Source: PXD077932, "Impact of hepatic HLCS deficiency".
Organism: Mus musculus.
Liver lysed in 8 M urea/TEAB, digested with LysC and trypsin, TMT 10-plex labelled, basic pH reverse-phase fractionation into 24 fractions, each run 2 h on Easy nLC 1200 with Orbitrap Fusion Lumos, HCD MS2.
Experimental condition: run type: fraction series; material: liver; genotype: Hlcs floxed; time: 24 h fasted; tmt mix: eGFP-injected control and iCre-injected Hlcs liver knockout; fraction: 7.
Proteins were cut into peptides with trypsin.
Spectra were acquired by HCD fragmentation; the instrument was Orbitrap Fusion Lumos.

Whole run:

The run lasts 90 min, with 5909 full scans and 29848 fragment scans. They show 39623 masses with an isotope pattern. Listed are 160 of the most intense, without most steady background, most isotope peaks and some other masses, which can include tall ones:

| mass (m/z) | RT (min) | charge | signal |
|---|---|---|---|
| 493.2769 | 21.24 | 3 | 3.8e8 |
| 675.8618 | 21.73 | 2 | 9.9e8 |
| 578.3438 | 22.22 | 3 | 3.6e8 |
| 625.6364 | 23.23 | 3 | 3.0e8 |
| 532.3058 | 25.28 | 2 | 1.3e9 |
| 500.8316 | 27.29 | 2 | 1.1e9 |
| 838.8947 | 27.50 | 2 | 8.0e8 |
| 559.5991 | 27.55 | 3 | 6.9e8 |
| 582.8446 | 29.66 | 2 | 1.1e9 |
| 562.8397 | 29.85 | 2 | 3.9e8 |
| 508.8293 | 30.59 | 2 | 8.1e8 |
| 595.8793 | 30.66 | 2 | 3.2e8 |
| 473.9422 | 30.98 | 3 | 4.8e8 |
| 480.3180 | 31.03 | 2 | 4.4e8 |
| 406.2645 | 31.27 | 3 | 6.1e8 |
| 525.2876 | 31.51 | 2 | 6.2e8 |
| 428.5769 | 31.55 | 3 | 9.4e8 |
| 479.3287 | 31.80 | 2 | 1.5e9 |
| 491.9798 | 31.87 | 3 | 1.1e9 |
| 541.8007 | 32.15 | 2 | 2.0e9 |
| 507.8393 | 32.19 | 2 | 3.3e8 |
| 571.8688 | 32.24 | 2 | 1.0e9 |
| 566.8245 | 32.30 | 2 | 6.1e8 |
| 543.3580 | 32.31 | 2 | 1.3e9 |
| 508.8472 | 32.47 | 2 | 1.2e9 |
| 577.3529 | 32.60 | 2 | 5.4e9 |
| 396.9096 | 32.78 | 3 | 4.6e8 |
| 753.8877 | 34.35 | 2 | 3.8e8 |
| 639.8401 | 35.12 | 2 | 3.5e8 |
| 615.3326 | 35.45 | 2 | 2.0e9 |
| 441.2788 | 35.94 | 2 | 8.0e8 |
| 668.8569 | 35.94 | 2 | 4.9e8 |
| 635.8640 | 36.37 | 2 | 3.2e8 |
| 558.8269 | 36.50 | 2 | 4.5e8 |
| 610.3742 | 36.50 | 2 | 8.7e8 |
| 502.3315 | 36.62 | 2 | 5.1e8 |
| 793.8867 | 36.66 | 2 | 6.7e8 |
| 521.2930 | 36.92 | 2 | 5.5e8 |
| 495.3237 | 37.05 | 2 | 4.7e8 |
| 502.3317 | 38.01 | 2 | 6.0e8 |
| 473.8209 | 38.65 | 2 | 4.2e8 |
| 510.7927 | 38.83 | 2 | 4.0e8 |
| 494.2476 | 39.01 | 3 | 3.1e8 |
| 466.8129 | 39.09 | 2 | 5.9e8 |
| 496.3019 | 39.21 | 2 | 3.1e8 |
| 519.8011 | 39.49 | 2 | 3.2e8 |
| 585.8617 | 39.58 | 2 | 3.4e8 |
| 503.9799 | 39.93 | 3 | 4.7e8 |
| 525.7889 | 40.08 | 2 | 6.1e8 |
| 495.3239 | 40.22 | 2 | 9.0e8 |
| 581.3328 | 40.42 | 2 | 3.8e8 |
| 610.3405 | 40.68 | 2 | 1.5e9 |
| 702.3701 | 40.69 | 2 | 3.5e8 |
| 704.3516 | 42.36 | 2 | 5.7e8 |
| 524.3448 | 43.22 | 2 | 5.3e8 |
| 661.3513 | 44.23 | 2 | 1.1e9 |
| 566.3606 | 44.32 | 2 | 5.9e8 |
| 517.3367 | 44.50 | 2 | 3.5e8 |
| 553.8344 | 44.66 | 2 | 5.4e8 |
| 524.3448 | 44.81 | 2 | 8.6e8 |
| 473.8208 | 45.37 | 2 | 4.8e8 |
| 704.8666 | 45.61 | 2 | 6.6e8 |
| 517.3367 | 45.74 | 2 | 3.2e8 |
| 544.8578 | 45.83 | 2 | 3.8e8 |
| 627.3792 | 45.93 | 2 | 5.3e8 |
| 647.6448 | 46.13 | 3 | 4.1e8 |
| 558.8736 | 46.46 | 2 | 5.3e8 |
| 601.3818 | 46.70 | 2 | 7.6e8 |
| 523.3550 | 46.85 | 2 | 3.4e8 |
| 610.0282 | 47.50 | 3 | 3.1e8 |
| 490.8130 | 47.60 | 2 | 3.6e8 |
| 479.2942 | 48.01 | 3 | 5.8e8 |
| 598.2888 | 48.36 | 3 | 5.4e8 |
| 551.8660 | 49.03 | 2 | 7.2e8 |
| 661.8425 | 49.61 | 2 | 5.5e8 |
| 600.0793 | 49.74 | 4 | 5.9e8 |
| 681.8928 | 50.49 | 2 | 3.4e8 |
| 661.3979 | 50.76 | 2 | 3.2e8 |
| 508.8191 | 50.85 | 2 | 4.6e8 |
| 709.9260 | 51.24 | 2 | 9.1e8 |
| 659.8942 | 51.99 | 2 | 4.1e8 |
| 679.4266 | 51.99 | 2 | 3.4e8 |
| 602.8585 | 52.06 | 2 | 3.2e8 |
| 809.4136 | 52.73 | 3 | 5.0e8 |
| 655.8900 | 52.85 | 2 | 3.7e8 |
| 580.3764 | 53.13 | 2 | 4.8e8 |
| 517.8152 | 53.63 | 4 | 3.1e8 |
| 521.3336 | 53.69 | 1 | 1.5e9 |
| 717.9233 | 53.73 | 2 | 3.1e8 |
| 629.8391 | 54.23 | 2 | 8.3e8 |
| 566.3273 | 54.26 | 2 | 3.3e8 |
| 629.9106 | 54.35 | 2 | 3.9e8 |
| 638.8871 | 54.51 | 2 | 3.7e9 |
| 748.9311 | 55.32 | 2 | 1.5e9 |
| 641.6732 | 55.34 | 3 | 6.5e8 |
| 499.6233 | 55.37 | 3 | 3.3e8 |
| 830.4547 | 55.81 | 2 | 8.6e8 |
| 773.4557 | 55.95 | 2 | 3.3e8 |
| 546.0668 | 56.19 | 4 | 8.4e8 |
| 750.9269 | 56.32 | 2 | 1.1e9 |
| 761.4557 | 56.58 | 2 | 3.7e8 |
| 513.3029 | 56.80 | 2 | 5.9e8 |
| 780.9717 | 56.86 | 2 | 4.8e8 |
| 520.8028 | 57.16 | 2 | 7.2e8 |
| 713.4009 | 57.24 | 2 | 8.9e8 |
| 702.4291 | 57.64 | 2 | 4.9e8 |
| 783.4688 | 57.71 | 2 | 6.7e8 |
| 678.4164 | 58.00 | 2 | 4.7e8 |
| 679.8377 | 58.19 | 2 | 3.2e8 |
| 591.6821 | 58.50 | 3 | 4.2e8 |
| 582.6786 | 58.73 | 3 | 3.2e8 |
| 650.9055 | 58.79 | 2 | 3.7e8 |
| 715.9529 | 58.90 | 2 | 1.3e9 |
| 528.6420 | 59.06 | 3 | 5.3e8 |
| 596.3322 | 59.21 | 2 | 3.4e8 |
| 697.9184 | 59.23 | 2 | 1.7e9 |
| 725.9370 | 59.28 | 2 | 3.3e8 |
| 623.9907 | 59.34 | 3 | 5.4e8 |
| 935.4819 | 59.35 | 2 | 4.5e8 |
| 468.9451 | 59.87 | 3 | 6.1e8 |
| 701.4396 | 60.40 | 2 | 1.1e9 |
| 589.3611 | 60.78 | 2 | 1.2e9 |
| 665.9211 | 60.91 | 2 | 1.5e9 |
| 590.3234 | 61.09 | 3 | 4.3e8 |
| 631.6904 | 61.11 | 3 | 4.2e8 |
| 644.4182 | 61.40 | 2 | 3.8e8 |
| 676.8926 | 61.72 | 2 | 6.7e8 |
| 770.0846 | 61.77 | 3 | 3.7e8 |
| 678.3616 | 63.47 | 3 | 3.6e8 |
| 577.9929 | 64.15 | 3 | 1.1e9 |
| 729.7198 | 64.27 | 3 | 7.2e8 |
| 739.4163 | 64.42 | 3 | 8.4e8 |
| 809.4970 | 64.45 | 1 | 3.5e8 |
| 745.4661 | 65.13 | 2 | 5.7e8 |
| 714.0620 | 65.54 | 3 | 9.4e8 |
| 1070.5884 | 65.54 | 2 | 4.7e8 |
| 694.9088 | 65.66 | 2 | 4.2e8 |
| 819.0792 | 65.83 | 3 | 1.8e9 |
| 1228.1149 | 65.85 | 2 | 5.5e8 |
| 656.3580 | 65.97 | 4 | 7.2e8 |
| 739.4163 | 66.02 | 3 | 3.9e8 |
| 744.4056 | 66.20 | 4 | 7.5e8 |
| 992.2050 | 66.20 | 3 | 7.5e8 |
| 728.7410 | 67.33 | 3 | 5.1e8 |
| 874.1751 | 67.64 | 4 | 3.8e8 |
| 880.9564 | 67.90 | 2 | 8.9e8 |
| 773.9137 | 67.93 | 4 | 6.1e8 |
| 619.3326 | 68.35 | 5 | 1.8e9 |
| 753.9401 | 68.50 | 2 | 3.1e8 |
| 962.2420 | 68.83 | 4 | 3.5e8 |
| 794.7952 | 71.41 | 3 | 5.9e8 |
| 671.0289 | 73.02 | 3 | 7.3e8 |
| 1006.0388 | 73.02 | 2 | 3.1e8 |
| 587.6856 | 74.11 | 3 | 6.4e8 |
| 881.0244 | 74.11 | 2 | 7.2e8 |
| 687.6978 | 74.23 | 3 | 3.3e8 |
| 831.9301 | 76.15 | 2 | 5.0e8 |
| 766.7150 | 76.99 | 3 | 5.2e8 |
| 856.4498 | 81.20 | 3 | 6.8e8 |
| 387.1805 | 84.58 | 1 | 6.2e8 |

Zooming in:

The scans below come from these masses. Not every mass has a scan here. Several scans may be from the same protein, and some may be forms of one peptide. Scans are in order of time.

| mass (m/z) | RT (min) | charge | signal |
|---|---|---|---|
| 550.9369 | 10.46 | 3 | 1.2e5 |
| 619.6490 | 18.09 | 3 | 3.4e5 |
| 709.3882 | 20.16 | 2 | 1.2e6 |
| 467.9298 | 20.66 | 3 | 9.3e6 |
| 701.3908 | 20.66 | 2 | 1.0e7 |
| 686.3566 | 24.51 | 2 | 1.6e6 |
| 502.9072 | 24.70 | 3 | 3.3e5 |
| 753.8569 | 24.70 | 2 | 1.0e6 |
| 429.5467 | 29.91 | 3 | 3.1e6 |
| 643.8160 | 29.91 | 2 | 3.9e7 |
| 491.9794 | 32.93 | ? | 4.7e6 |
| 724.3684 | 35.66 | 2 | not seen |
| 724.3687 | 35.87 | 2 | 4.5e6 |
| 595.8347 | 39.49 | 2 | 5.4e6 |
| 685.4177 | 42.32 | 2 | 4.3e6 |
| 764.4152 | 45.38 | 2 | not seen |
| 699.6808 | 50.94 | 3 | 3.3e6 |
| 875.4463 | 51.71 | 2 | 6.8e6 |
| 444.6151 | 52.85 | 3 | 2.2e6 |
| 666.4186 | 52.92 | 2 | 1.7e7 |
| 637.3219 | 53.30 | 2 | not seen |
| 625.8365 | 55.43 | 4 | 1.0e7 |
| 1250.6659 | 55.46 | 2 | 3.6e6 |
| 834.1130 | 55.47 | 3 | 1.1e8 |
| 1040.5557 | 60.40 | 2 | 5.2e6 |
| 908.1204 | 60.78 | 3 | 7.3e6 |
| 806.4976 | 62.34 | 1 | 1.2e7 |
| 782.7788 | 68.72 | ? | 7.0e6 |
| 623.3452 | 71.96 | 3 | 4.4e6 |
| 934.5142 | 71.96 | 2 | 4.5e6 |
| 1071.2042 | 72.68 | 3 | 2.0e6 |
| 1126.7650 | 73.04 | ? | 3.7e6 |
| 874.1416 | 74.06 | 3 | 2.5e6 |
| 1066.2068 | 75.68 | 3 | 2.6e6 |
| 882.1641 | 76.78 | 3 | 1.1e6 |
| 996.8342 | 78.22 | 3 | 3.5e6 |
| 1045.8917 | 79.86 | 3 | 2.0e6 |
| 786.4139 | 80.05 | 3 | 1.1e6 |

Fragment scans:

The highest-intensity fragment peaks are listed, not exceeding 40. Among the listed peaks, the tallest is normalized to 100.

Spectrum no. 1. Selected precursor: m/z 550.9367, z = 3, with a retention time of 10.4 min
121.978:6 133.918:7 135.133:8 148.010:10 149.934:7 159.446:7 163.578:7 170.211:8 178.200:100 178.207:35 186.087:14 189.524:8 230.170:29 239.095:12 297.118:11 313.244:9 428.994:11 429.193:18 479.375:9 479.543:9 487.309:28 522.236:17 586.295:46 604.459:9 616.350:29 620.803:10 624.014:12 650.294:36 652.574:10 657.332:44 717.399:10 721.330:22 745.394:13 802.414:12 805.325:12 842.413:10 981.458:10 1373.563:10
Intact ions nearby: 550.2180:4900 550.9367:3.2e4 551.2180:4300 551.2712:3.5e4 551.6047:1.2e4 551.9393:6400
Putative peptide: K[+229.1629]EEEGQAGAAEM[+15.9949]R - 98%
From: CDK5 regulatory subunit-associated protein 3 (Cdk5rap3, Q99LM2)
Explained peaks: y6-CH4SO (586.295); y7-CH4SO (657.332); y6 (650.294); tag ion (230.170); b3 (616.350); b2 (487.309); y7 (721.330); y4 (522.236); b4 (745.394); b5 (802.414); a4 (717.399); y9-CH4SO (842.413)

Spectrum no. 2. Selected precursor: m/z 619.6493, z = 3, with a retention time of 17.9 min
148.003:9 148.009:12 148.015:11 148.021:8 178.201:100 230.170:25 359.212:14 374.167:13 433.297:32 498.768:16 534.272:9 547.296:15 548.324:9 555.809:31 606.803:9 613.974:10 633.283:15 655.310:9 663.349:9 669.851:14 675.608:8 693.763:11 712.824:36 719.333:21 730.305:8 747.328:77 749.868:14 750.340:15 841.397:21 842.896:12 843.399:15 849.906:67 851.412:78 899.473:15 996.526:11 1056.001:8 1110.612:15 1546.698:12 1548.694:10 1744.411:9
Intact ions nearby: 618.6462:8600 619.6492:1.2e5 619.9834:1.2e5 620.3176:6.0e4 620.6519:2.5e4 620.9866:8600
Putative peptide: [+229.1629]-EC[+57.0215]NNPPPRDDGK[+229.1629] - 99%
From: Complement component C7 (C7, D3YXF5)
Explained peaks: b4 (747.328); b10 2+ (712.824); y2 (433.297); y8 2+ (555.809); tag ion (230.170); a4 (719.333); y7-NH3 2+ (498.768); y6-NH3 (899.473); y8-NH3 2+ (547.296); b3 (633.283); y8 (1110.612); y10 2+ (669.851); b1 (359.212); y11 2+ (749.868); y7-NH3 (996.526); parent-NH3 3+ (613.974); y3 (548.324); y4 (663.349); b9 2+ (655.310); b4-NH3 (730.305)

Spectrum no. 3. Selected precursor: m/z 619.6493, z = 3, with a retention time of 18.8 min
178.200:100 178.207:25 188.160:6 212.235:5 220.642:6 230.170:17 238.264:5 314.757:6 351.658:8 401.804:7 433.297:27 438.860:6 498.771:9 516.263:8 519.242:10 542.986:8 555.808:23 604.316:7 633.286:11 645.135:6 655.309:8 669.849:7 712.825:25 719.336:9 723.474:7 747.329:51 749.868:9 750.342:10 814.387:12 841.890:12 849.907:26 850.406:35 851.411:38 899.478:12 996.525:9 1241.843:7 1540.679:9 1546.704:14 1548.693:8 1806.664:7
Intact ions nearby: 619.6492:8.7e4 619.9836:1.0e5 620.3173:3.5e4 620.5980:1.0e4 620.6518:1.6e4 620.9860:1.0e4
The same precursor as scan 2. The peaks in common include scan 2's b3, b4, b9 2+, b10 2+, y2, y8 2+, y10 2+ and y11 2+.
Putative peptide: [+229.1629]-EC[+57.0215]NNPPPRDDGK[+229.1629] - 99%
From: Complement component C7 (C7, D3YXF5)
Explained peaks: b4 (747.329); y2 (433.297); b10 2+ (712.825); y8 2+ (555.808); tag ion (230.170); y6-NH3 (899.478); b3 (633.286); b2 (519.242); y11 2+ (749.868); y7-NH3 (996.525); a4 (719.336); y7-NH3 2+ (498.771); b9 2+ (655.309); y10 2+ (669.849); y9-NH3 2+ (604.316)

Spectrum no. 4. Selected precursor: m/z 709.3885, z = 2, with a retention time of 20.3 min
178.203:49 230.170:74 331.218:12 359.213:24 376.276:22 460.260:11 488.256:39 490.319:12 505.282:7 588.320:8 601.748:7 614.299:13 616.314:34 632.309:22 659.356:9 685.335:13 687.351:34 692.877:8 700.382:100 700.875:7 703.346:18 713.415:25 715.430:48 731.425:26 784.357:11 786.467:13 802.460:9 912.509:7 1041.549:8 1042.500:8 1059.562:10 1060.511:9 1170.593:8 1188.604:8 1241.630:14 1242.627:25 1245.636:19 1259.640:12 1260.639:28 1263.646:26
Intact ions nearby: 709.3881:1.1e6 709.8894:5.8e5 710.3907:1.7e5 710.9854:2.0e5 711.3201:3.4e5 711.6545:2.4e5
Putative peptide: [+229.1629]-EEQAP[+15.9949]QNK[+229.1629] - 50%
From: L-lactate dehydrogenase A chain (Ldha, P06151), if the peptide is right
Explained peaks: parent-H2O 2+ (700.382); tag ion (230.170); b2 (488.256); b4 (687.351); b3 (616.314); y4 (731.425); y4-H2O (713.415); b1 (359.213); y1 (376.276); y2 (490.319); a1 (331.218); a2 (460.260); y7 (1059.562); a4 (659.356); y5 (802.460); b7 (1042.500); a3 (588.320); y7-H2O (1041.549); parent-NH3 2+ (700.875)

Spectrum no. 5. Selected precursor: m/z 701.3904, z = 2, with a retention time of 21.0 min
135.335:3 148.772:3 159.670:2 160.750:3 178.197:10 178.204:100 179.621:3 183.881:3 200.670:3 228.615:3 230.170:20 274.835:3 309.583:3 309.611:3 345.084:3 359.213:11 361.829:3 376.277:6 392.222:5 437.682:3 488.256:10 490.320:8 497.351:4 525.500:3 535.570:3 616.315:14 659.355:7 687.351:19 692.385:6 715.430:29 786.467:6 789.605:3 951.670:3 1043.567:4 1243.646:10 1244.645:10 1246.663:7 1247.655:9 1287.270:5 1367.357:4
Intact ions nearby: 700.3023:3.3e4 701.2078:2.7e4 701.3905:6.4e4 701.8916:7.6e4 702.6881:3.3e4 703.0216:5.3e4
Putative peptide: [+229.1629]-EEQAPQNK[+229.1629] - 99%
From: L-lactate dehydrogenase A chain (Ldha, P06151)
Explained peaks: y4 (715.430); tag ion (230.170); b4 (687.351); b3 (616.315); b1 (359.213); b2 (488.256); y2 (490.320); a4 (659.355); y5 (786.467); parent-H2O 2+ (692.385); y1 (376.277); y7 (1043.567)

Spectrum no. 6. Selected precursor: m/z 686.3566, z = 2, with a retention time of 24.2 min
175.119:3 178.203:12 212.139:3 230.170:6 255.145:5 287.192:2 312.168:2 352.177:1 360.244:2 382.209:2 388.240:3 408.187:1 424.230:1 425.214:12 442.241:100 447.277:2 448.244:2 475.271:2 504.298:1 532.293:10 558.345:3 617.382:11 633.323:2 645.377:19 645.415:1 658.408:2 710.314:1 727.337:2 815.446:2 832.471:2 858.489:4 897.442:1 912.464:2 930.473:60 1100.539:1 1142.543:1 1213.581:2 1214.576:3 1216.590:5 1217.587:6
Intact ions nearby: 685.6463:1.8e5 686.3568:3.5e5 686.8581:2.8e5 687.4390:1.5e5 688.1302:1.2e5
Putative peptide: [+229.1629]-GTSGLP[+15.9949]GDP[+15.9949]GPR - 75%
From: Complement C1q subcomponent subunit C (C1qc, Q02105), if the peptide is right
Explained peaks: y4 (442.241); b8 (930.473); b5 (645.377); y4-NH3 (425.214); a5 (617.382); b4 (532.293); tag ion (230.170); y2-NH3 (255.145); b2 (388.240); y1 (175.119); y7 (727.337); b7 (815.446); b8-H2O (912.464); a2 (360.244); b1 (287.192); a3 (447.277); b3 (475.271); y3-NH3 (312.168); a4 (504.298); y7-NH3 (710.314); b10 (1100.539); y4-H2O (424.230); y9 (897.442)

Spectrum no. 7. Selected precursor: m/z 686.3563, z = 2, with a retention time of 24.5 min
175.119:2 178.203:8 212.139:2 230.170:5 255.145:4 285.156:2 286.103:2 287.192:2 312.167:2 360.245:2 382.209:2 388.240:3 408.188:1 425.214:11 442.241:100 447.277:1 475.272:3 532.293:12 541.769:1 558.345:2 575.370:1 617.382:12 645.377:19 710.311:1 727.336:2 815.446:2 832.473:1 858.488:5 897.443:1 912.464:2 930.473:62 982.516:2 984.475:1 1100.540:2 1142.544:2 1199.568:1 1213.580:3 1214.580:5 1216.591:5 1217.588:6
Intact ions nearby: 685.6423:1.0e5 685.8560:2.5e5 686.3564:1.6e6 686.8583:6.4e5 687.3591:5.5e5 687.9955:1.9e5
Putative peptide: [+229.1629]-GTSGLP[+15.9949]GDP[+15.9949]GPR - 75%
From: Complement C1q subcomponent subunit C (C1qc, Q02105), if the peptide is right
Explained peaks: y4 (442.241); b8 (930.473); b5 (645.377); a5 (617.382); b4 (532.293); y4-NH3 (425.214); tag ion (230.170); y2-NH3 (255.145); b2 (388.240); b3 (475.272); a2 (360.245); b7 (815.446); y1 (175.119); b1 (287.192); y7 (727.336); b10 (1100.540); int. P[+15.9949]GD (286.103); b8-H2O (912.464); y3-NH3 (312.167); y9 (897.443); y7-NH3 (710.311); y10 (984.475); a3 (447.277)

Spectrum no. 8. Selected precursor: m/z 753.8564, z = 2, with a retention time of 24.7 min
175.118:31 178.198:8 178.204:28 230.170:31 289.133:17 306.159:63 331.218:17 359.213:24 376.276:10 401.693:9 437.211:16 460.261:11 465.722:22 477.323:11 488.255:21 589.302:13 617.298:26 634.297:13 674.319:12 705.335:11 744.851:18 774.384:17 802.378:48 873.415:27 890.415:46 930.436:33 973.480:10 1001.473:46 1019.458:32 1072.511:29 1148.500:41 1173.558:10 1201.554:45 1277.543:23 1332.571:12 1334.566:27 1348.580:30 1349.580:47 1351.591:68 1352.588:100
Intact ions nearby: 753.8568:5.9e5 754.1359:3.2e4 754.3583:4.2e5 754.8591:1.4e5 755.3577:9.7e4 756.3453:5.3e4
Putative peptide: [+229.1629]-EEEGQAGAAEMR - 99%
From: CDK5 regulatory subunit-associated protein 3 (Cdk5rap3, Q99LM2)
Explained peaks: y2 (306.159); b5 (802.378); b8 (1001.473); y9 (890.415); b10 (1201.554); y11 (1148.500); b7 (930.436); y10 (1019.458); y1 (175.118); tag ion (230.170); b9 (1072.511); b6 (873.415); b3 (617.298); b1 (359.213); b2 (488.255); parent-H2O 2+ (744.851); a1 (331.218); y2-NH3 (289.133); a5 (774.384); y6 (634.297); a3 (589.302); b4 (674.319); y7 (705.335); a2 (460.261); a10 (1173.558); a8 (973.480)

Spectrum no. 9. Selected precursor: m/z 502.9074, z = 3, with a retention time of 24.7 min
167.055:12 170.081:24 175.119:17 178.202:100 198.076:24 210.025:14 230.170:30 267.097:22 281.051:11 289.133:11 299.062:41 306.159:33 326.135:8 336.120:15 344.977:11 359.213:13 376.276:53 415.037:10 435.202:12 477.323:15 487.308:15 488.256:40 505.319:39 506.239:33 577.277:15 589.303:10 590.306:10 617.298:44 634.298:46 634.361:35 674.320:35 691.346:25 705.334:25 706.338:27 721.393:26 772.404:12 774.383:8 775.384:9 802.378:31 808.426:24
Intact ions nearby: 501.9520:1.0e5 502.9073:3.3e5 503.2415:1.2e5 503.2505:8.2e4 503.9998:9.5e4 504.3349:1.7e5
Same neutral mass as scan 8, in a different charge state and at about the same time. The peaks in common include that scan's b2, b3, b4, b5, y1, y2, y6 and y7.
Putative peptide: [+229.1629]-EEEGQAGAAEMR - 99%
From: CDK5 regulatory subunit-associated protein 3 (Cdk5rap3, Q99LM2)
Explained peaks: y6 (634.298); b3 (617.298); b2 (488.256); b4 (674.320); y2 (306.159); y4 (506.239); b5 (802.378); tag ion (230.170); y7 (705.334); y1 (175.119); y5 (577.277); b1 (359.213); y3 (435.202); y2-NH3 (289.133); a3 (589.303); a5 (774.383)

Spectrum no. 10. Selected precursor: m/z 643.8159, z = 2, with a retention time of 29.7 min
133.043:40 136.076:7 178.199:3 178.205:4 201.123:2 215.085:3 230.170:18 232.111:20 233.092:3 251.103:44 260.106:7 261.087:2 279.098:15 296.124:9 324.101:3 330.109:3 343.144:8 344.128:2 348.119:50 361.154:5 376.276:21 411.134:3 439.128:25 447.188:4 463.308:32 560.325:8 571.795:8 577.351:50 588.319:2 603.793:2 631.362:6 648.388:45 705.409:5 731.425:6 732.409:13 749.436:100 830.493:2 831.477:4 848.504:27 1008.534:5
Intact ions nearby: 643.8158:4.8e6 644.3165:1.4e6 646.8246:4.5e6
Putative peptide: DYC[+57.0215]VTANSK[+229.1629] - 99%
From: L-lactate dehydrogenase A chain (Ldha, P06151)
Explained peaks: y5 (749.436); y3 (577.351); y4 (648.388); a2 (251.103); immonium C(cam) (133.043); y2 (463.308); y6 (848.504); b3 (439.128); y1 (376.276); int. C[+57.0215]V-CO (232.111); tag ion (230.170); b2 (279.098); y5-NH3 (732.409); int. C[+57.0215]VT-H2O (343.144); y3-NH3 (560.325); immonium Y (136.076); int. C[+57.0215]V (260.106); y4-NH3 (631.362); y5-H2O (731.425); y7 (1008.534); int. C[+57.0215]VT (361.154); y6-NH3 (831.477); a3 (411.134); int. YC[+57.0215] (324.101); b2-H2O (261.087); int. VT (201.123); y6-H2O (830.493)

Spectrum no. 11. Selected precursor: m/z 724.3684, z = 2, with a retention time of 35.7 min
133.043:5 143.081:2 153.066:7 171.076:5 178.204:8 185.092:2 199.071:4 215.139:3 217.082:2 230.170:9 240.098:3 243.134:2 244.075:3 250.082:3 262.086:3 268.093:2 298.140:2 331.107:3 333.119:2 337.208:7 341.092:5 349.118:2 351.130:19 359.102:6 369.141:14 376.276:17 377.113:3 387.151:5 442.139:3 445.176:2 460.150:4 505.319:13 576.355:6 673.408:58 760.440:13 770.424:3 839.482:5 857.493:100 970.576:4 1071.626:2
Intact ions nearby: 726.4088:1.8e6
Putative peptide: ESC[+57.0215]TLPSPAEK[+229.1629] - 99%
From: Complement component C7 (C7, D3YXF5)
Explained peaks: y6 (857.493); y4 (673.408); y1 (376.276); y5 (760.440); y2 (505.319); tag ion (230.170); y3 (576.355); b3-H2O (359.102); y6-H2O (839.482); immonium C(cam) (133.043); y7 (970.576); b4-H2O (460.150); b2-H2O (199.071); int. C[+57.0215]T-H2O (244.075); int. C[+57.0215]T (262.086); b3 (377.113); int. TL (215.139); y8 (1071.626); b2 (217.082); int. PS (185.092); int. PAE (298.140); a3 (349.118)

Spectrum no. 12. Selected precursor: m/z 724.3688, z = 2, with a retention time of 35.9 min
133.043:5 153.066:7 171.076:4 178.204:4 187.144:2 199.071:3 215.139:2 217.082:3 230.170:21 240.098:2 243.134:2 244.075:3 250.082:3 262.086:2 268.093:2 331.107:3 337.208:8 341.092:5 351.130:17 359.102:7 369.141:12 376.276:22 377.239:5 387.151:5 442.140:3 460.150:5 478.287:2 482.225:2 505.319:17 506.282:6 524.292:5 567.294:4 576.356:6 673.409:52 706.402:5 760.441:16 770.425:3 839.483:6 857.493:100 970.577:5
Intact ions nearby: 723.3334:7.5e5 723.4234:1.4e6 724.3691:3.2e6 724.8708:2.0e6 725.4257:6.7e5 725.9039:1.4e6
Same precursor as scan 11 and at about the same time. Shared peaks include scan 11's b2, y1, y2, y3, y4, y5, y6 and y7.
Putative peptide: ESC[+57.0215]TLPSPAEK[+229.1629] - 99%
From: Complement component C7 (C7, D3YXF5)
Explained peaks: y6 (857.493); y4 (673.409); y1 (376.276); tag ion (230.170); y2 (505.319); y5 (760.441); b3-H2O (359.102); y3 (576.356); y6-H2O (839.483); b4-H2O (460.150); immonium C(cam) (133.043); y7 (970.577); int. C[+57.0215]T-H2O (244.075); b2-H2O (199.071); b2 (217.082); int. TL (215.139); int. TL-CO (187.144); int. C[+57.0215]T (262.086); int. PSPAE (482.225)

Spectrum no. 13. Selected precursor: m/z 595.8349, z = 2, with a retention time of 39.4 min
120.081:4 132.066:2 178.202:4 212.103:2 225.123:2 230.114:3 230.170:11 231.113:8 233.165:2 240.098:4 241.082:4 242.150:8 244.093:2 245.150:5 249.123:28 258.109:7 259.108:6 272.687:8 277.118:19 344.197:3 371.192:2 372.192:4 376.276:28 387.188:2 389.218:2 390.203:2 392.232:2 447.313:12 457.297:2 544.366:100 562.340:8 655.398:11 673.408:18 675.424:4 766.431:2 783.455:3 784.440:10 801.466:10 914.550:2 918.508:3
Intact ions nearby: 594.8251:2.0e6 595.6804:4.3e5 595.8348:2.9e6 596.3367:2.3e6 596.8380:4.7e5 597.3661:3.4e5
Putative peptide: EFIQEPAK[+229.1629] - 99%
From: Protein arginine N-methyltransferase 5 (Prmt5, Q8CIG8)
Explained peaks: y3 (544.366); a2 (249.123); y1 (376.276); b2 (277.118); y4 (673.408); y2 (447.313); y4-H2O (655.398); tag ion (230.170); y5-NH3 (784.440); y5 (801.466); int. IQ (242.150); int. QE (258.109); b2-H2O (259.108); b3-H2O (372.192); immonium F (120.081); int. QE-H2O (240.098); int. QE-CO (230.114); y5-H2O (783.455); y6 (914.550); b3 (390.203); int. IQE (371.192); int. FIQ (389.218); y5-H2O 2+ (392.232)

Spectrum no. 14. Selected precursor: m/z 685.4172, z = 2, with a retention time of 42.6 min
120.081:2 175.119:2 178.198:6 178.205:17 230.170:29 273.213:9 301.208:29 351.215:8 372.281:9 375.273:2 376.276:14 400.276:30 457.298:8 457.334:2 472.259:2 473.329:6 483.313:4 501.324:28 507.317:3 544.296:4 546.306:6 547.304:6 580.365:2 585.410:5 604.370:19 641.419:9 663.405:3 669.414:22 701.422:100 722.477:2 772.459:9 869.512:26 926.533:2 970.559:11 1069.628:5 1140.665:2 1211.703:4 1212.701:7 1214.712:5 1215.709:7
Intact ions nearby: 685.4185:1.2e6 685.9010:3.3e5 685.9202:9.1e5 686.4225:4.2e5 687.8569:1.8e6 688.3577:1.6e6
Putative peptide: [+229.1629]-AVTPAPPMK[+229.1629] - 99%
From: NADH dehydrogenase [ubiquinone] 1 alpha subcomplex subunit 7 (Ndufa7, Q9Z1P6)
Explained peaks: y4 (701.422); b2 (400.276); b1 (301.208); tag ion (230.170); b3 (501.324); y6 (869.512); b5 (669.414); y3 (604.370); y1 (376.276); y7 (970.559); y5 (772.459); a1 (273.213); a2 (372.281); a5 (641.419); y4 2+ (351.215); a3 (473.329); y8 (1069.628); b3-H2O (483.313); y2 (507.317); b4-H2O (580.365)

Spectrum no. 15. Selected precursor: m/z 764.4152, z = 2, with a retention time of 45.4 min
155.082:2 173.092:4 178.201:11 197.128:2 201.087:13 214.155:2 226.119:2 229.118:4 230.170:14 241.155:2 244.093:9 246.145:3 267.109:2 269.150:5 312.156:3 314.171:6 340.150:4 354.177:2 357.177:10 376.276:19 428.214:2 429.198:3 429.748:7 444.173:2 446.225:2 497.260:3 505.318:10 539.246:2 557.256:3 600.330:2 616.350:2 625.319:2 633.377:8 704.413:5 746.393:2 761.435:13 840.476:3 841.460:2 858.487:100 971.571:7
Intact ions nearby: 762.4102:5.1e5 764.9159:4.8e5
Putative peptide: AELDQLPGAQEK[+229.1629] - 99%
From: Broad substrate specificity ATP-binding cassette transporter ABCG2 (Abcg2, Q7TMS5)
Explained peaks: y6 (858.487); y1 (376.276); tag ion (230.170); b2 (201.087); y5 (761.435); int. LDQ (357.177); y2 (505.318); int. DQ (244.093); y3 (633.377); y7 (971.571); y6 2+ (429.748); b3 (314.171); y4 (704.413); a2 (173.092); int. LD (229.118); y6-H2O (840.476); b4 (429.198); b5 (557.256); y3-NH3 (616.350); int. PGA (226.119); int. PG (155.082); int. PGAQ (354.177); y6-NH3 (841.460); b5-H2O (539.246)

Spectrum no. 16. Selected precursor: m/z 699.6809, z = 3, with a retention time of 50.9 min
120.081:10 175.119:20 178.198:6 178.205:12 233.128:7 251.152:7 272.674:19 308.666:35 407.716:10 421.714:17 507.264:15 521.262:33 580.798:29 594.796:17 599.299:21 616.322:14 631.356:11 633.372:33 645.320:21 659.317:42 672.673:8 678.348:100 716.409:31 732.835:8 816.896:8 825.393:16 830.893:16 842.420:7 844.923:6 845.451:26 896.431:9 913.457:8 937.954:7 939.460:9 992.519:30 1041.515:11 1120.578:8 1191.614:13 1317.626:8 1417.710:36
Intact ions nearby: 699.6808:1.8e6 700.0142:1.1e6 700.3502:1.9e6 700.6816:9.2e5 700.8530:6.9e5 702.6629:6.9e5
Putative peptide: [+229.1629]-DRDPEAQFEM[+15.9949]PYVVR - 99%
From: Protein arginine N-methyltransferase 5 (Prmt5, Q8CIG8)
Explained peaks: parent-CH4SO 3+ (678.348); b9 2+ (659.317); y12-CH4SO (1417.710); b3 2+ (308.666); y5 (633.372); b7 2+ (521.262); y6-CH4SO (716.409); y8-CH4SO (992.519); y7-CH4SO (845.451); b3-NH3 (599.299); y1 (175.119); b5 2+ (421.714); b8 2+ (594.796); b5-NH3 (825.393); b3 (616.322); y10-CH4SO (1191.614); b7 (1041.515); immonium F (120.081); b6-NH3 (896.431); y9-CH4SO (1120.578); b10 2+ (732.835); b6 (913.457); b9 (1317.626); b5 (842.420); b2 2+ (251.152)

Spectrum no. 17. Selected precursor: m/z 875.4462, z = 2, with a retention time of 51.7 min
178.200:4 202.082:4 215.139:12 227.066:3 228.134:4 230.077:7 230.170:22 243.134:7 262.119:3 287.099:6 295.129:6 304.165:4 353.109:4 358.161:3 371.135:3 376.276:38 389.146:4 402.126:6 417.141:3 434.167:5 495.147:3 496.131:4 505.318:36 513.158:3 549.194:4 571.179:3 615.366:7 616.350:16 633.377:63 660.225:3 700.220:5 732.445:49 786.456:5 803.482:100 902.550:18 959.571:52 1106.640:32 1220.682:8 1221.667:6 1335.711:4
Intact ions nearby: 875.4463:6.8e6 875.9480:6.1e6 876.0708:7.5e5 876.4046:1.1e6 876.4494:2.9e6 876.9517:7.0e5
Putative peptide: no peptide assigned

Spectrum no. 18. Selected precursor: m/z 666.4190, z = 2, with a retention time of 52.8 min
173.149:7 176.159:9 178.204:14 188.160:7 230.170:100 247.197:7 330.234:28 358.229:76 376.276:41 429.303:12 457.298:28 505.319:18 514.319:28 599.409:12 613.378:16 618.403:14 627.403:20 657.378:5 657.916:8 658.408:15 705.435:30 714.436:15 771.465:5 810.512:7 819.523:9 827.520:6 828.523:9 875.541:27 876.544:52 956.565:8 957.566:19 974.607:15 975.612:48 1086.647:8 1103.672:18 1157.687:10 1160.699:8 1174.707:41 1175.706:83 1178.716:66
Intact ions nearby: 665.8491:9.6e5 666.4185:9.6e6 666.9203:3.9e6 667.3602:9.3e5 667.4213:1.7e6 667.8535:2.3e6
Putative peptide: [+229.1629]-QVGISLEK[+229.1629] - 99%
From: Glucokinase regulatory protein (Gckr, Q91X44)
Explained peaks: tag ion (230.170); b1 (358.229); y1 (376.276); y4 (705.435); b3 (514.319); a1 (330.234); b2 (457.298); y6 (875.541); b4 (627.403); y2 (505.319); b5 (714.436); y7 (974.607); y3 (618.403); a2 (429.303); a4 (599.409); b7 (956.565); b6 (827.520)

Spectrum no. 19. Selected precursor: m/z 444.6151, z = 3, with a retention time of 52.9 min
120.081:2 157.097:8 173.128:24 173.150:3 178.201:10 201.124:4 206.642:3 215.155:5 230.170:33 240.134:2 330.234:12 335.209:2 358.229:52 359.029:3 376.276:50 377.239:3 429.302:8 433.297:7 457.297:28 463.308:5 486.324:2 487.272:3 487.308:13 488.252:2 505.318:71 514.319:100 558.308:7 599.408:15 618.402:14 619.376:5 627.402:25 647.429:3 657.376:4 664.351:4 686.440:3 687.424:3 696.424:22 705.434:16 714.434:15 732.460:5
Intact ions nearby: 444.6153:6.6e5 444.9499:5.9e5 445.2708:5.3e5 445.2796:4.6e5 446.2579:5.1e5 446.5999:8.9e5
Same neutral mass as scan 18, in a different charge state and at about the same time. Recurring here: that scan's b2, b3, b4, b5, y1, y2, y3 and y4.
Putative peptide: [+229.1629]-QVGISLEK[+229.1629] - 99%
From: Glucokinase regulatory protein (Gckr, Q91X44)
Explained peaks: b3 (514.319); y2 (505.318); b1 (358.229); y1 (376.276); tag ion (230.170); b2 (457.297); b4 (627.402); int. IS-CO (173.128); b5-H2O (696.424); y4 (705.434); b5 (714.434); a4 (599.408); y3 (618.402); y2-H2O (487.308); a1 (330.234); int. VG (157.097); a2 (429.302); int. IS (201.124); a5 (686.440); y4-H2O (687.424); a3 (486.324)

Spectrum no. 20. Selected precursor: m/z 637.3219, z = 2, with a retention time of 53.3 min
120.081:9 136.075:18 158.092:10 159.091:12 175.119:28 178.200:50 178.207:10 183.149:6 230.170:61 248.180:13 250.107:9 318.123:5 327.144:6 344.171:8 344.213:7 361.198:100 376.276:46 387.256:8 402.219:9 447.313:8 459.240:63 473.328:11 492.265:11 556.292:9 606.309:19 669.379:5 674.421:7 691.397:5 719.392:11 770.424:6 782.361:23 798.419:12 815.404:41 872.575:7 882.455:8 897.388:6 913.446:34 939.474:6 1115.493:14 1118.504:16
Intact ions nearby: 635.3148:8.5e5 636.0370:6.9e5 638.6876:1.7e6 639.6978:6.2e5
Putative peptide: [+229.1629]-NDPIEDWR - 99%
From: Glucokinase regulatory protein (Gckr, Q91X44)
Explained peaks: y2 (361.198); b2 (459.240); tag ion (230.170); y6 (815.404); b6 (913.446); y1 (175.119); immonium W (159.091); b5 (798.419); y1-NH3 (158.092); b3 (556.292); y2-NH3 (344.171); b1 (344.213); a5 (770.424); b4 (669.379)

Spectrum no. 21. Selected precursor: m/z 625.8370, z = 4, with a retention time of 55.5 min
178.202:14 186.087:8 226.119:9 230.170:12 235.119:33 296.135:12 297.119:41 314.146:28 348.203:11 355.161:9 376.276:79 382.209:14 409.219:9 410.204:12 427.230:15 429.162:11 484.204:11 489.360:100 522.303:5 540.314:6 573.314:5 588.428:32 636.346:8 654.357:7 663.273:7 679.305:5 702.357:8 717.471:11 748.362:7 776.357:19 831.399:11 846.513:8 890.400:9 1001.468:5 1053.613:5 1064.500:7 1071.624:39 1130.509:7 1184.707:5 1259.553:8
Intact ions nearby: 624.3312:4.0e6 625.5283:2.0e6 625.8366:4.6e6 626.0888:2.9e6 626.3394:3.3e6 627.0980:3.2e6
Putative peptide: QGQIINPSEDPHLPQEEVLK[+229.1629] - 99%
From: 2-oxoisovalerate dehydrogenase subunit alpha, mitochondrial (Bckdha, P50136)
Explained peaks: y2 (489.360); y1 (376.276); b3-NH3 (297.119); y7 (1071.624); int. PH (235.119); y3 (588.428); b3 (314.146); b4 (427.230); b4-NH3 (410.204); tag ion (230.170); b3-H2O (296.135); int. PHL (348.203); int. PSED (429.162); y4 (717.471); int. PQEE (484.204); int. PQE (355.161); b4-H2O (409.219); int. PQ (226.119); b2 (186.087); y5 (846.513); int. PHLPQE (702.357); b6-H2O (636.346); int. PSEDPH (663.273); b6 (654.357); b10-H2O (1064.500); b5 (540.314); y7-H2O (1053.613); y8 (1184.707); int. PHLPQ (573.314); b5-H2O (522.303)

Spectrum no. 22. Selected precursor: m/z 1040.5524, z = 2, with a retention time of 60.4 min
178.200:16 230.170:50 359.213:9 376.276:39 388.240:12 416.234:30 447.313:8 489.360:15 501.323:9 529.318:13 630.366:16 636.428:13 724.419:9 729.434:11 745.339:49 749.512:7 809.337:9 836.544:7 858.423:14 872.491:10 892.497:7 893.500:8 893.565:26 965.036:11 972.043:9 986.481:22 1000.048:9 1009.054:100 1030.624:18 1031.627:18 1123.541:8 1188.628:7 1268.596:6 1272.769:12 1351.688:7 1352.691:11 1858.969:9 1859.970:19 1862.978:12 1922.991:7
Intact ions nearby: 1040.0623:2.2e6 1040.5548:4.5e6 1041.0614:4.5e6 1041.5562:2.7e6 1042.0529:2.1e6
Putative peptide: [+229.1629]-GEMM[+15.9949]DLQHGSLFLK[+229.1629] - 70%; [+229.1629]-GEM[+15.9949]MDLQHGSLFLK[+229.1629] - 30%
From: L-lactate dehydrogenase A chain (Ldha, P06151)
Explained peaks for the leading candidate: tag ion (230.170); b5-CH4SO (745.339); y1 (376.276); b2 (416.234); y6 (893.565); b7-CH4SO (986.481); y7 isotope (1031.627); y7 (1030.624); y2 (489.360); b6-CH4SO (858.423); y3 (636.428); a2 (388.240); b5 (809.337); b8-CH4SO (1123.541); y5 (836.544); y4 (749.512)
Probably co-isolated: [+229.1629]-EGITVYSTQFGGYAK[+229.1629], charge 2, m/z 1040.06; its peaks: y2 (447.313); b3 (529.318); b4 (630.366); y5 (724.419); b5 (729.434); b6 (892.497)

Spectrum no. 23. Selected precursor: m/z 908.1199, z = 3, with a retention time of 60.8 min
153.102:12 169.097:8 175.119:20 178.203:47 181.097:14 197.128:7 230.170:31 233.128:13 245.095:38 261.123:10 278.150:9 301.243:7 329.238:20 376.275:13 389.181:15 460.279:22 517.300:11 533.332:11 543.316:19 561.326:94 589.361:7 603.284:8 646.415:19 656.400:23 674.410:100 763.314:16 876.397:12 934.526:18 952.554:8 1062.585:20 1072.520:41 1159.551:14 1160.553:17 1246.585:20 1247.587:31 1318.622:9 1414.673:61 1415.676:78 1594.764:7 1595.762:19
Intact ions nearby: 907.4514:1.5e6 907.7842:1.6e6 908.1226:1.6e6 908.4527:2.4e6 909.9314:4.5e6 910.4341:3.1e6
Putative peptide: unassigned
Seems to contain ions of: [+229.1629]-VMTIPYQPM[+15.9949]PASSPVIC[+57.0215]AGGQDR, charge 3, m/z 907.45; its peaks: y1 (175.119); b2 (460.279); b3 (561.326); y6 (603.284); b4 (674.410); y7 (763.314); y8 (876.397); b6 (934.526); b7 (1062.585); y10 (1072.520); y11 (1159.551); y12 (1246.585); y14 (1414.673)

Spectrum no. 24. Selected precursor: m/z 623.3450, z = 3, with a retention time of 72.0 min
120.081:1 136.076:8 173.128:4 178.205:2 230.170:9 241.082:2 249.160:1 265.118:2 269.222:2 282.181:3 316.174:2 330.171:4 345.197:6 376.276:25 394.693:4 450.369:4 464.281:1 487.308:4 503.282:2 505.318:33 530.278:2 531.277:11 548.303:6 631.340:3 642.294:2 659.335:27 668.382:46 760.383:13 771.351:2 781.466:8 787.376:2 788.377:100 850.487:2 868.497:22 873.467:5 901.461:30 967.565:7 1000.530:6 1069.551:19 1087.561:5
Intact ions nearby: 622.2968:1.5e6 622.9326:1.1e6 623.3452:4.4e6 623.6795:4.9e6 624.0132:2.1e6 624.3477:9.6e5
Putative peptide: [+229.1629]-DWQEIVSLYEK[+229.1629] - 99%
From: CDK5 regulatory subunit-associated protein 3 (Cdk5rap3, Q99LM2)
Explained peaks: b4 (788.377); y3 (668.382); y2 (505.318); b5 (901.461); b3 (659.335); y1 (376.276); y5 (868.497); b7-H2O (1069.551); a4 (760.383); b2 (531.277); tag ion (230.170); y4 (781.466); immonium Y (136.076); y6 (967.565); b6 (1000.530); b1 (345.197); b7 (1087.561); a5 (873.467); y2-H2O (487.308); a3 (631.340); a2 (503.282); b4-NH3 (771.351); y5-H2O (850.487)

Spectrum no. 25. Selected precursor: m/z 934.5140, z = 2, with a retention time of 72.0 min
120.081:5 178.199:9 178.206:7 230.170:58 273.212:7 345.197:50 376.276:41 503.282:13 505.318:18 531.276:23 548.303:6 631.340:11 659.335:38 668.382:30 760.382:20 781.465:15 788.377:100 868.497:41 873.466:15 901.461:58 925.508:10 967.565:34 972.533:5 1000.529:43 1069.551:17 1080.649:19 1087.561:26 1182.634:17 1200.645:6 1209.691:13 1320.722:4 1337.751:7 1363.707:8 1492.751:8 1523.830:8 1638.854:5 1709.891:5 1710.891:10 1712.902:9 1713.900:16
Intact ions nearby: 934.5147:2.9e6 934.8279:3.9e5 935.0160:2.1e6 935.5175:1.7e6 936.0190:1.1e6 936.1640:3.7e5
The same neutral mass as scan 24, at another charge and at about the same time. The peaks in common include that scan's b6, b7, y1, y2, y3, y4, y5 and y6.
Putative peptide: [+229.1629]-DWQEIVSLYEK[+229.1629] - 99%
From: CDK5 regulatory subunit-associated protein 3 (Cdk5rap3, Q99LM2)
Explained peaks: b4 (788.377); b5 (901.461); tag ion (230.170); b1 (345.197); b6 (1000.529); y5 (868.497); y1 (376.276); b3 (659.335); y6 (967.565); y3 (668.382); b7 (1087.561); b2 (531.276); a4 (760.382); y7 (1080.649); y2 (505.318); b7-H2O (1069.551); b8-H2O (1182.634); y4 (781.465); a5 (873.466); y8 (1209.691); a2 (503.282); a3 (631.340); parent-H2O 2+ (925.508); b9 (1363.707); b10 (1492.751); y10 (1523.830); y9 (1337.751); b8 (1200.645); a6 (972.533); y9-NH3 (1320.722)

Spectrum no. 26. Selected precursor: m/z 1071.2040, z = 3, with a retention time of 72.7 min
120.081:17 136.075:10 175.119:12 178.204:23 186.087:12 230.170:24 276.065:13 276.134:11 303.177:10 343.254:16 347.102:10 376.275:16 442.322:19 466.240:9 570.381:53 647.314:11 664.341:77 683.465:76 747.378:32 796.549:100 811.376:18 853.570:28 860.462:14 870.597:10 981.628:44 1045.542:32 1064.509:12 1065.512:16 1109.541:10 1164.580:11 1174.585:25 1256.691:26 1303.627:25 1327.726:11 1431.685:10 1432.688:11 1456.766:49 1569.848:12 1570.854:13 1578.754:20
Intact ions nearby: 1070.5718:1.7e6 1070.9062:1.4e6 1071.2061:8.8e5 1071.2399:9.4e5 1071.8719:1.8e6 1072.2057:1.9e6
Putative peptide: [+229.1629]-IVQLLGQC[+57.0215]DAEIFQEEGQIM[+15.9949]PTYQR - 99%
From: Glucokinase regulatory protein (Gckr, Q91X44)
Explained peaks: b5 (796.549); y5 (664.341); b4 (683.465); b3 (570.381); b11 (1456.766); b7 (981.628); y9-CH4SO (1045.542); y6-CH4SO (747.378); b6 (853.570); b9 (1256.691); y10-CH4SO (1174.585); y11-CH4SO (1303.627); tag ion (230.170); y13-CH4SO (1578.754); b2 (442.322); y6 (811.376); immonium F (120.081); b1 (343.254); y7-CH4SO (860.462); b12 isotope (1570.854); int. C[+57.0215]D (276.065); b12 (1569.848); int. GQ (186.087); y1 (175.119); b10 (1327.726); y5-NH3 (647.314); int. FQ (276.134); y12-CH4SO isotope (1432.688); y12-CH4SO (1431.685); y2 (303.177); immonium Y (136.075); y9 (1109.541); int. C[+57.0215]DA (347.102); y3 (466.240)

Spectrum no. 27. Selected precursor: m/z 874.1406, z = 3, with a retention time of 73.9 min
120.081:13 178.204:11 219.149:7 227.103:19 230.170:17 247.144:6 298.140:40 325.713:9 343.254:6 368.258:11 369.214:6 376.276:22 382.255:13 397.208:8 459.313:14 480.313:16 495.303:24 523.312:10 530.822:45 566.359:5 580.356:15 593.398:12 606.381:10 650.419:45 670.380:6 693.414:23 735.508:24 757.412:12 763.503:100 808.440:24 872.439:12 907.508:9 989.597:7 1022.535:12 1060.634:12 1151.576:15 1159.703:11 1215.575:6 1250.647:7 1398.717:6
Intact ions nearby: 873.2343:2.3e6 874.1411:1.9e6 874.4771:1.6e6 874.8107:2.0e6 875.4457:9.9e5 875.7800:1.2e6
Putative peptide: [+229.1629]-LHLGIPEAVFVEDVDSFM[+15.9949]K[+229.1629] - 99%
From: Prefoldin subunit 3 (Vbp1, P61759)
Explained peaks: b5 (763.503); b4 (650.419); b8 2+ (530.822); int. PEA (298.140); b7 2+ (495.303); y5-CH4SO (808.440); a5 (735.508); y4-CH4SO (693.414); y1 (376.276); int. PE (227.103); tag ion (230.170); b2 (480.313); y8-CH4SO (1151.576); b9 2+ (580.356); y2-CH4SO (459.313); immonium F (120.081); b5 2+ (382.255); y5 (872.439); y7-CH4SO (1022.535); b8 (1060.634); b3 (593.398); y4 (757.412); b9 (1159.703); y3-CH4SO (606.381); y2 (523.312); b4 2+ (325.713); y6-CH4SO (907.508); int. GIPE (397.208); b7 (989.597); y9-CH4SO (1250.647); int. VF-CO (219.149); b1 (343.254); int. VF (247.144); y3 (670.380); y8 (1215.575)

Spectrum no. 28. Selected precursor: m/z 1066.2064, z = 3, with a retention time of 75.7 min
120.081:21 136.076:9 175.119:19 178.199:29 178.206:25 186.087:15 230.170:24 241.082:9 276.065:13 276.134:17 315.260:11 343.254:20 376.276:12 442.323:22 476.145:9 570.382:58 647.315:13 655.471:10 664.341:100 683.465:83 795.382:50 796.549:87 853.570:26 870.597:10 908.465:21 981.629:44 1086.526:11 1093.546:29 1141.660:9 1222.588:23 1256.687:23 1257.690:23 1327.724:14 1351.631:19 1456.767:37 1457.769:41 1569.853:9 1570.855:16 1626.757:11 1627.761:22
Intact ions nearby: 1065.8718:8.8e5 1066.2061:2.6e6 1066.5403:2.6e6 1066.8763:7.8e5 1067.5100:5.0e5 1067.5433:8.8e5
Putative peptide: [+229.1629]-IVQLLGQC[+57.0215]DAEIFQEEGQIMPTYQR with an M+1 precursor - 99%
From: Glucokinase regulatory protein (Gckr, Q91X44)
Explained peaks: y5 (664.341); b5 (796.549); b4 (683.465); b3 (570.382); y6 (795.382); b7 (981.629); b11 isotope (1457.769); b11 (1456.767); y9 (1093.546); b6 (853.570); tag ion (230.170); y10 (1222.588); b9 isotope (1257.690); b9 (1256.687); b2 (442.323); y13 isotope (1627.761); immonium F (120.081); y7 (908.465); b1 (343.254); y1 (175.119); y11 (1351.631); int. FQ (276.134); b12 isotope (1570.855); int. GQ (186.087); b10 (1327.724); y5-NH3 (647.315); int. C[+57.0215]D (276.065); y13 (1626.757); a1 (315.260); a4 (655.471); int. C[+57.0215]DAE (476.145); b8 (1141.660); immonium Y (136.076); b12 (1569.853)

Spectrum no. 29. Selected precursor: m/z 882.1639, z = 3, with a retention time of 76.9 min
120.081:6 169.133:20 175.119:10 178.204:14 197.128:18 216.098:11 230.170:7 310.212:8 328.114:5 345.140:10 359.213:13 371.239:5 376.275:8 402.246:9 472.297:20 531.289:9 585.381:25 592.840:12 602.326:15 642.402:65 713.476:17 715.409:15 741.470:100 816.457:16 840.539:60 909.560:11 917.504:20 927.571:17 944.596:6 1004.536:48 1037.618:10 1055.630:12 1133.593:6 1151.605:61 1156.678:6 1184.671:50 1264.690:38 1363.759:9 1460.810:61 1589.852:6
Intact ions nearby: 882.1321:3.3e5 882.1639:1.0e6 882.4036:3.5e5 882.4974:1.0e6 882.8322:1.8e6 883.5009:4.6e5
Putative peptide: [+229.1629]-EIIGVVSQEPVLFSTTIAENIR - 99%
From: Phosphatidylcholine translocator ABCB4 (Abcb4, P21440)
Explained peaks: b5 (741.470); b4 (642.402); y10 (1151.605); y13 (1460.810); b6 (840.539); b9 (1184.671); y9 (1004.536); y11 (1264.690); b3 (585.381); int. PV-CO (169.133); b2 (472.297); y8 (917.504); int. PV (197.128); b7 (927.571); a5 (713.476); y7 (816.457); y5 (602.326); y6 (715.409); b1 (359.213); b8 (1055.630); int. SQ (216.098); b7-H2O (909.560); y1 (175.119); b8-H2O (1037.618); int. SQE (345.140); y12 (1363.759); y4 (531.289); y3 (402.246); int. PVL (310.212); tag ion (230.170); immonium F (120.081); y14 (1589.852); a9 (1156.678); y10-H2O (1133.593)

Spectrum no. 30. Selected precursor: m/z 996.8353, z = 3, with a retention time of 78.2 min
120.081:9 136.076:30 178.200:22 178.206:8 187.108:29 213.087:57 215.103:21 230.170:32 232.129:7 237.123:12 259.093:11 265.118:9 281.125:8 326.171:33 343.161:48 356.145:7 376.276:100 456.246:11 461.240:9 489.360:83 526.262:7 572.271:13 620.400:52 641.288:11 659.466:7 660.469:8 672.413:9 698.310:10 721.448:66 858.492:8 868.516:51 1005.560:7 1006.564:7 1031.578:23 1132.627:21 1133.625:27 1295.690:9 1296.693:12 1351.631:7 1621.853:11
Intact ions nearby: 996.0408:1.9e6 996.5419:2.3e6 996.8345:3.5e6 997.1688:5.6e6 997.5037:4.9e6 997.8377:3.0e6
Putative peptide: DVQLSGPGGSVQDGAPDLYTYFTMLK[+229.1629] - 90%
From: Thyroid hormone-inducible hepatic protein (Thrsp, Q62264)
Explained peaks: y1 (376.276); y2 (489.360); y4 (721.448); int. PD (213.087); y3 (620.400); y5 (868.516); b3 (343.161); int. PDL (326.171); tag ion (230.170); immonium Y (136.076); a2 (187.108); y7 isotope (1133.625); y6 (1031.578); y7 (1132.627); b2 (215.103); y8 isotope (1296.693); int. YT-CO (237.123); b4 (456.246); int. YT (265.118); immonium F (120.081); y8 (1295.690); int. PGGSVQ (526.262)

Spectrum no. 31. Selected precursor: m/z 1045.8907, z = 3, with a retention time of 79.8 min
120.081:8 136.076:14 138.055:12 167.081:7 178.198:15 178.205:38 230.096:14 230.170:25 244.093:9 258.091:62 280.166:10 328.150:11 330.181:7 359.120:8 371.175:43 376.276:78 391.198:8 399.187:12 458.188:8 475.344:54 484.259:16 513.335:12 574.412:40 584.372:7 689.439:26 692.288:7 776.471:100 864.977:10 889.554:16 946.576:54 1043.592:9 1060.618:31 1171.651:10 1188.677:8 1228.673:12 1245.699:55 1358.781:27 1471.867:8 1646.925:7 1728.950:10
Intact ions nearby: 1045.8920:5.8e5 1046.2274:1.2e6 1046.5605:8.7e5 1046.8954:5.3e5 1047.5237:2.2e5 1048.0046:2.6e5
Putative peptide: GLYGINEDVFLSVPC[+57.0215]ILGQNGISDVVK[+229.1629] - 99%
From: L-lactate dehydrogenase A chain (Ldha, P06151)
Explained peaks: y5 (776.471); y1 (376.276); int. PC[+57.0215] (258.091); y10 (1245.699); y7 (946.576); y2 (475.344); int. PC[+57.0215]I (371.175); y3 (574.412); y8 (1060.618); y11 (1358.781); y4 (689.439); tag ion (230.170); y6 (889.554); int. PC[+57.0215]IL (484.259); immonium Y (136.076); int. PC[+57.0215]-CO (230.096); y10-NH3 (1228.673); y9-NH3 (1171.651); y14 (1728.950); y14 2+ (864.977); int. NE (244.093); y8-NH3 (1043.592); int. NED (359.120); b4 (391.198); y9 (1188.677); immonium F (120.081); int. NEDV (458.188); y12 (1471.867)

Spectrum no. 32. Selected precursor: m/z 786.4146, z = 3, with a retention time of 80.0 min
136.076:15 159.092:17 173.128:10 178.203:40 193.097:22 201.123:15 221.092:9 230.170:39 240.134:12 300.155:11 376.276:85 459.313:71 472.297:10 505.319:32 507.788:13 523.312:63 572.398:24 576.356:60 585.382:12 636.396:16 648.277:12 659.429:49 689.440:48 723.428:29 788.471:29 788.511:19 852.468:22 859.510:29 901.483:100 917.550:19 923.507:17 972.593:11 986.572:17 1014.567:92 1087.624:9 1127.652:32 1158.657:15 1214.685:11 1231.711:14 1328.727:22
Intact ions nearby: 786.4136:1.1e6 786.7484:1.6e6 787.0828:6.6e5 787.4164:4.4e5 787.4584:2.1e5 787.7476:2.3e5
Putative peptide: GYTSWAIGLSVADLAESIM[+15.9949]K[+229.1629] - 90%
From: L-lactate dehydrogenase A chain (Ldha, P06151)
Explained peaks: y1 (376.276); y2-CH4SO (459.313); y2 (523.312); y4-CH4SO (659.429); tag ion (230.170); y4 (723.428); y5-CH4SO (788.471); y6-CH4SO (859.510); y3-CH4SO (572.398); a2 (193.097); y5 (852.468); immonium W (159.092); y6 (923.507); y3 (636.396); immonium Y (136.076); y9-CH4SO (1158.657); b6-H2O (648.277); int. ADL (300.155); y7-CH4SO (972.593); b2 (221.092); y8-CH4SO (1087.624)

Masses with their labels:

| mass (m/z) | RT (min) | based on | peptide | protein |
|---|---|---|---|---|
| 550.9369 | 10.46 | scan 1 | K[+229.1629]EEEGQAGAAEM[+15.9949]R | Cdk5rap3 |
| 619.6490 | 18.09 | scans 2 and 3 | [+229.1629]-EC[+57.0215]NNPPPRDDGK[+229.1629] | C7 |
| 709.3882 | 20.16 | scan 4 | [+229.1629]-EEQAP[+15.9949]QNK[+229.1629] (only a guess) | Ldha, if the peptide is right |
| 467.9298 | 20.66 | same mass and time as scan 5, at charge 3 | [+229.1629]-EEQAPQNK[+229.1629] | Ldha |
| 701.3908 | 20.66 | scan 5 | [+229.1629]-EEQAPQNK[+229.1629] | Ldha |
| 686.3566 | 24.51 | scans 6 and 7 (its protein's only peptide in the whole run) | [+229.1629]-GTSGLP[+15.9949]GDP[+15.9949]GPR (uncertain) | C1qc, if the peptide is right (rests on one peptide) |
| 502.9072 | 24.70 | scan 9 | [+229.1629]-EEEGQAGAAEMR | Cdk5rap3 |
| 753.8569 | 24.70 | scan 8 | [+229.1629]-EEEGQAGAAEMR | Cdk5rap3 |
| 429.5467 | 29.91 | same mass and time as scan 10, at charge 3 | DYC[+57.0215]VTANSK[+229.1629] | Ldha |
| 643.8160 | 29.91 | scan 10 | DYC[+57.0215]VTANSK[+229.1629] | Ldha |
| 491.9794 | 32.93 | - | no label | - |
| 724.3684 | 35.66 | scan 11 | ESC[+57.0215]TLPSPAEK[+229.1629] | C7 |
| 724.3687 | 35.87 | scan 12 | ESC[+57.0215]TLPSPAEK[+229.1629] | C7 |
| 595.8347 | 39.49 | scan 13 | EFIQEPAK[+229.1629] | Prmt5 |
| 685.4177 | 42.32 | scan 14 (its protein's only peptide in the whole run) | [+229.1629]-AVTPAPPMK[+229.1629] | Ndufa7 (rests on one peptide) |
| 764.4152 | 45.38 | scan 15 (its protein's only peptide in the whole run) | AELDQLPGAQEK[+229.1629] | Abcg2 (rests on one peptide) |
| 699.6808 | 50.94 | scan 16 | [+229.1629]-DRDPEAQFEM[+15.9949]PYVVR | Prmt5 |
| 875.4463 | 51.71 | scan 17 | no label | - |
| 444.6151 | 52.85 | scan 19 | [+229.1629]-QVGISLEK[+229.1629] | Gckr |
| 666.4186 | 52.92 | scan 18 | [+229.1629]-QVGISLEK[+229.1629] | Gckr |
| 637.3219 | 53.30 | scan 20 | [+229.1629]-NDPIEDWR | Gckr |
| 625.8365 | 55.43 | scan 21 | QGQIINPSEDPHLPQEEVLK[+229.1629] | Bckdha |
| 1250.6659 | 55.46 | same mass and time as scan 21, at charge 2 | QGQIINPSEDPHLPQEEVLK[+229.1629] | Bckdha |
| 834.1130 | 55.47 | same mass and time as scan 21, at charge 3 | QGQIINPSEDPHLPQEEVLK[+229.1629] | Bckdha |
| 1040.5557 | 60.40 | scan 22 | [+229.1629]-GEMM[+15.9949]DLQHGSLFLK[+229.1629] (site uncertain) | Ldha |
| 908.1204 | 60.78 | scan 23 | no label | - |
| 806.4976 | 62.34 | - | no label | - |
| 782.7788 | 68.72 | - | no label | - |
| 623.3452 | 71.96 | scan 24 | [+229.1629]-DWQEIVSLYEK[+229.1629] | Cdk5rap3 |
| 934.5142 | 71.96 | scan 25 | [+229.1629]-DWQEIVSLYEK[+229.1629] | Cdk5rap3 |
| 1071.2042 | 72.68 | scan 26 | [+229.1629]-IVQLLGQC[+57.0215]DAEIFQEEGQIM[+15.9949]PTYQR | Gckr |
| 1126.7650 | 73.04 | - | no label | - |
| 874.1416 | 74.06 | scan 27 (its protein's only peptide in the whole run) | [+229.1629]-LHLGIPEAVFVEDVDSFM[+15.9949]K[+229.1629] | Vbp1 (rests on one peptide) |
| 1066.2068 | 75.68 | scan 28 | [+229.1629]-IVQLLGQC[+57.0215]DAEIFQEEGQIMPTYQR with an M+1 precursor | Gckr |
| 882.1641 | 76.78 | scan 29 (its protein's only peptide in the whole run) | [+229.1629]-EIIGVVSQEPVLFSTTIAENIR | Abcb4 (rests on one peptide) |
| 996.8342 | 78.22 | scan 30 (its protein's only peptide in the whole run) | DVQLSGPGGSVQDGAPDLYTYFTMLK[+229.1629] | Thrsp (rests on one peptide) |
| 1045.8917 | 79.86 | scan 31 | GLYGINEDVFLSVPC[+57.0215]ILGQNGISDVVK[+229.1629] | Ldha |
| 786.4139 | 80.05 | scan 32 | GYTSWAIGLSVADLAESIM[+15.9949]K[+229.1629] | Ldha |

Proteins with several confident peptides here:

- Scans 1, 8, 9, 24 and 25: 3 peptides of CDK5 regulatory subunit-associated protein 3 (Cdk5rap3, Q99LM2). These scans cover residues 96-106 and 146-158 of its 503 residues.
- Scans 2, 3, 11 and 12: 2 peptides of Complement component C7 (C7, D3YXF5). These scans cover residues 522-533 and 762-772 of its 845 residues.
- Scans 5, 10, 22, 31 and 32: 5 peptides of L-lactate dehydrogenase A chain (Ldha, P06151). These scans cover residues 15-22, 60-73, 82-90, 246-265 and 279-305 of its 332 residues. Scan 4 may belong here too.
- Scans 13 and 16: 2 peptides of Protein arginine N-methyltransferase 5 (Prmt5, Q8CIG8). These scans cover residues 53-60 and 491-505 of its 637 residues.
- Scans 18, 19, 20, 26 and 28: 3 peptides of Glucokinase regulatory protein (Gckr, Q91X44). These scans cover residues 49-73, 216-223 and 319-326 of its 623 residues.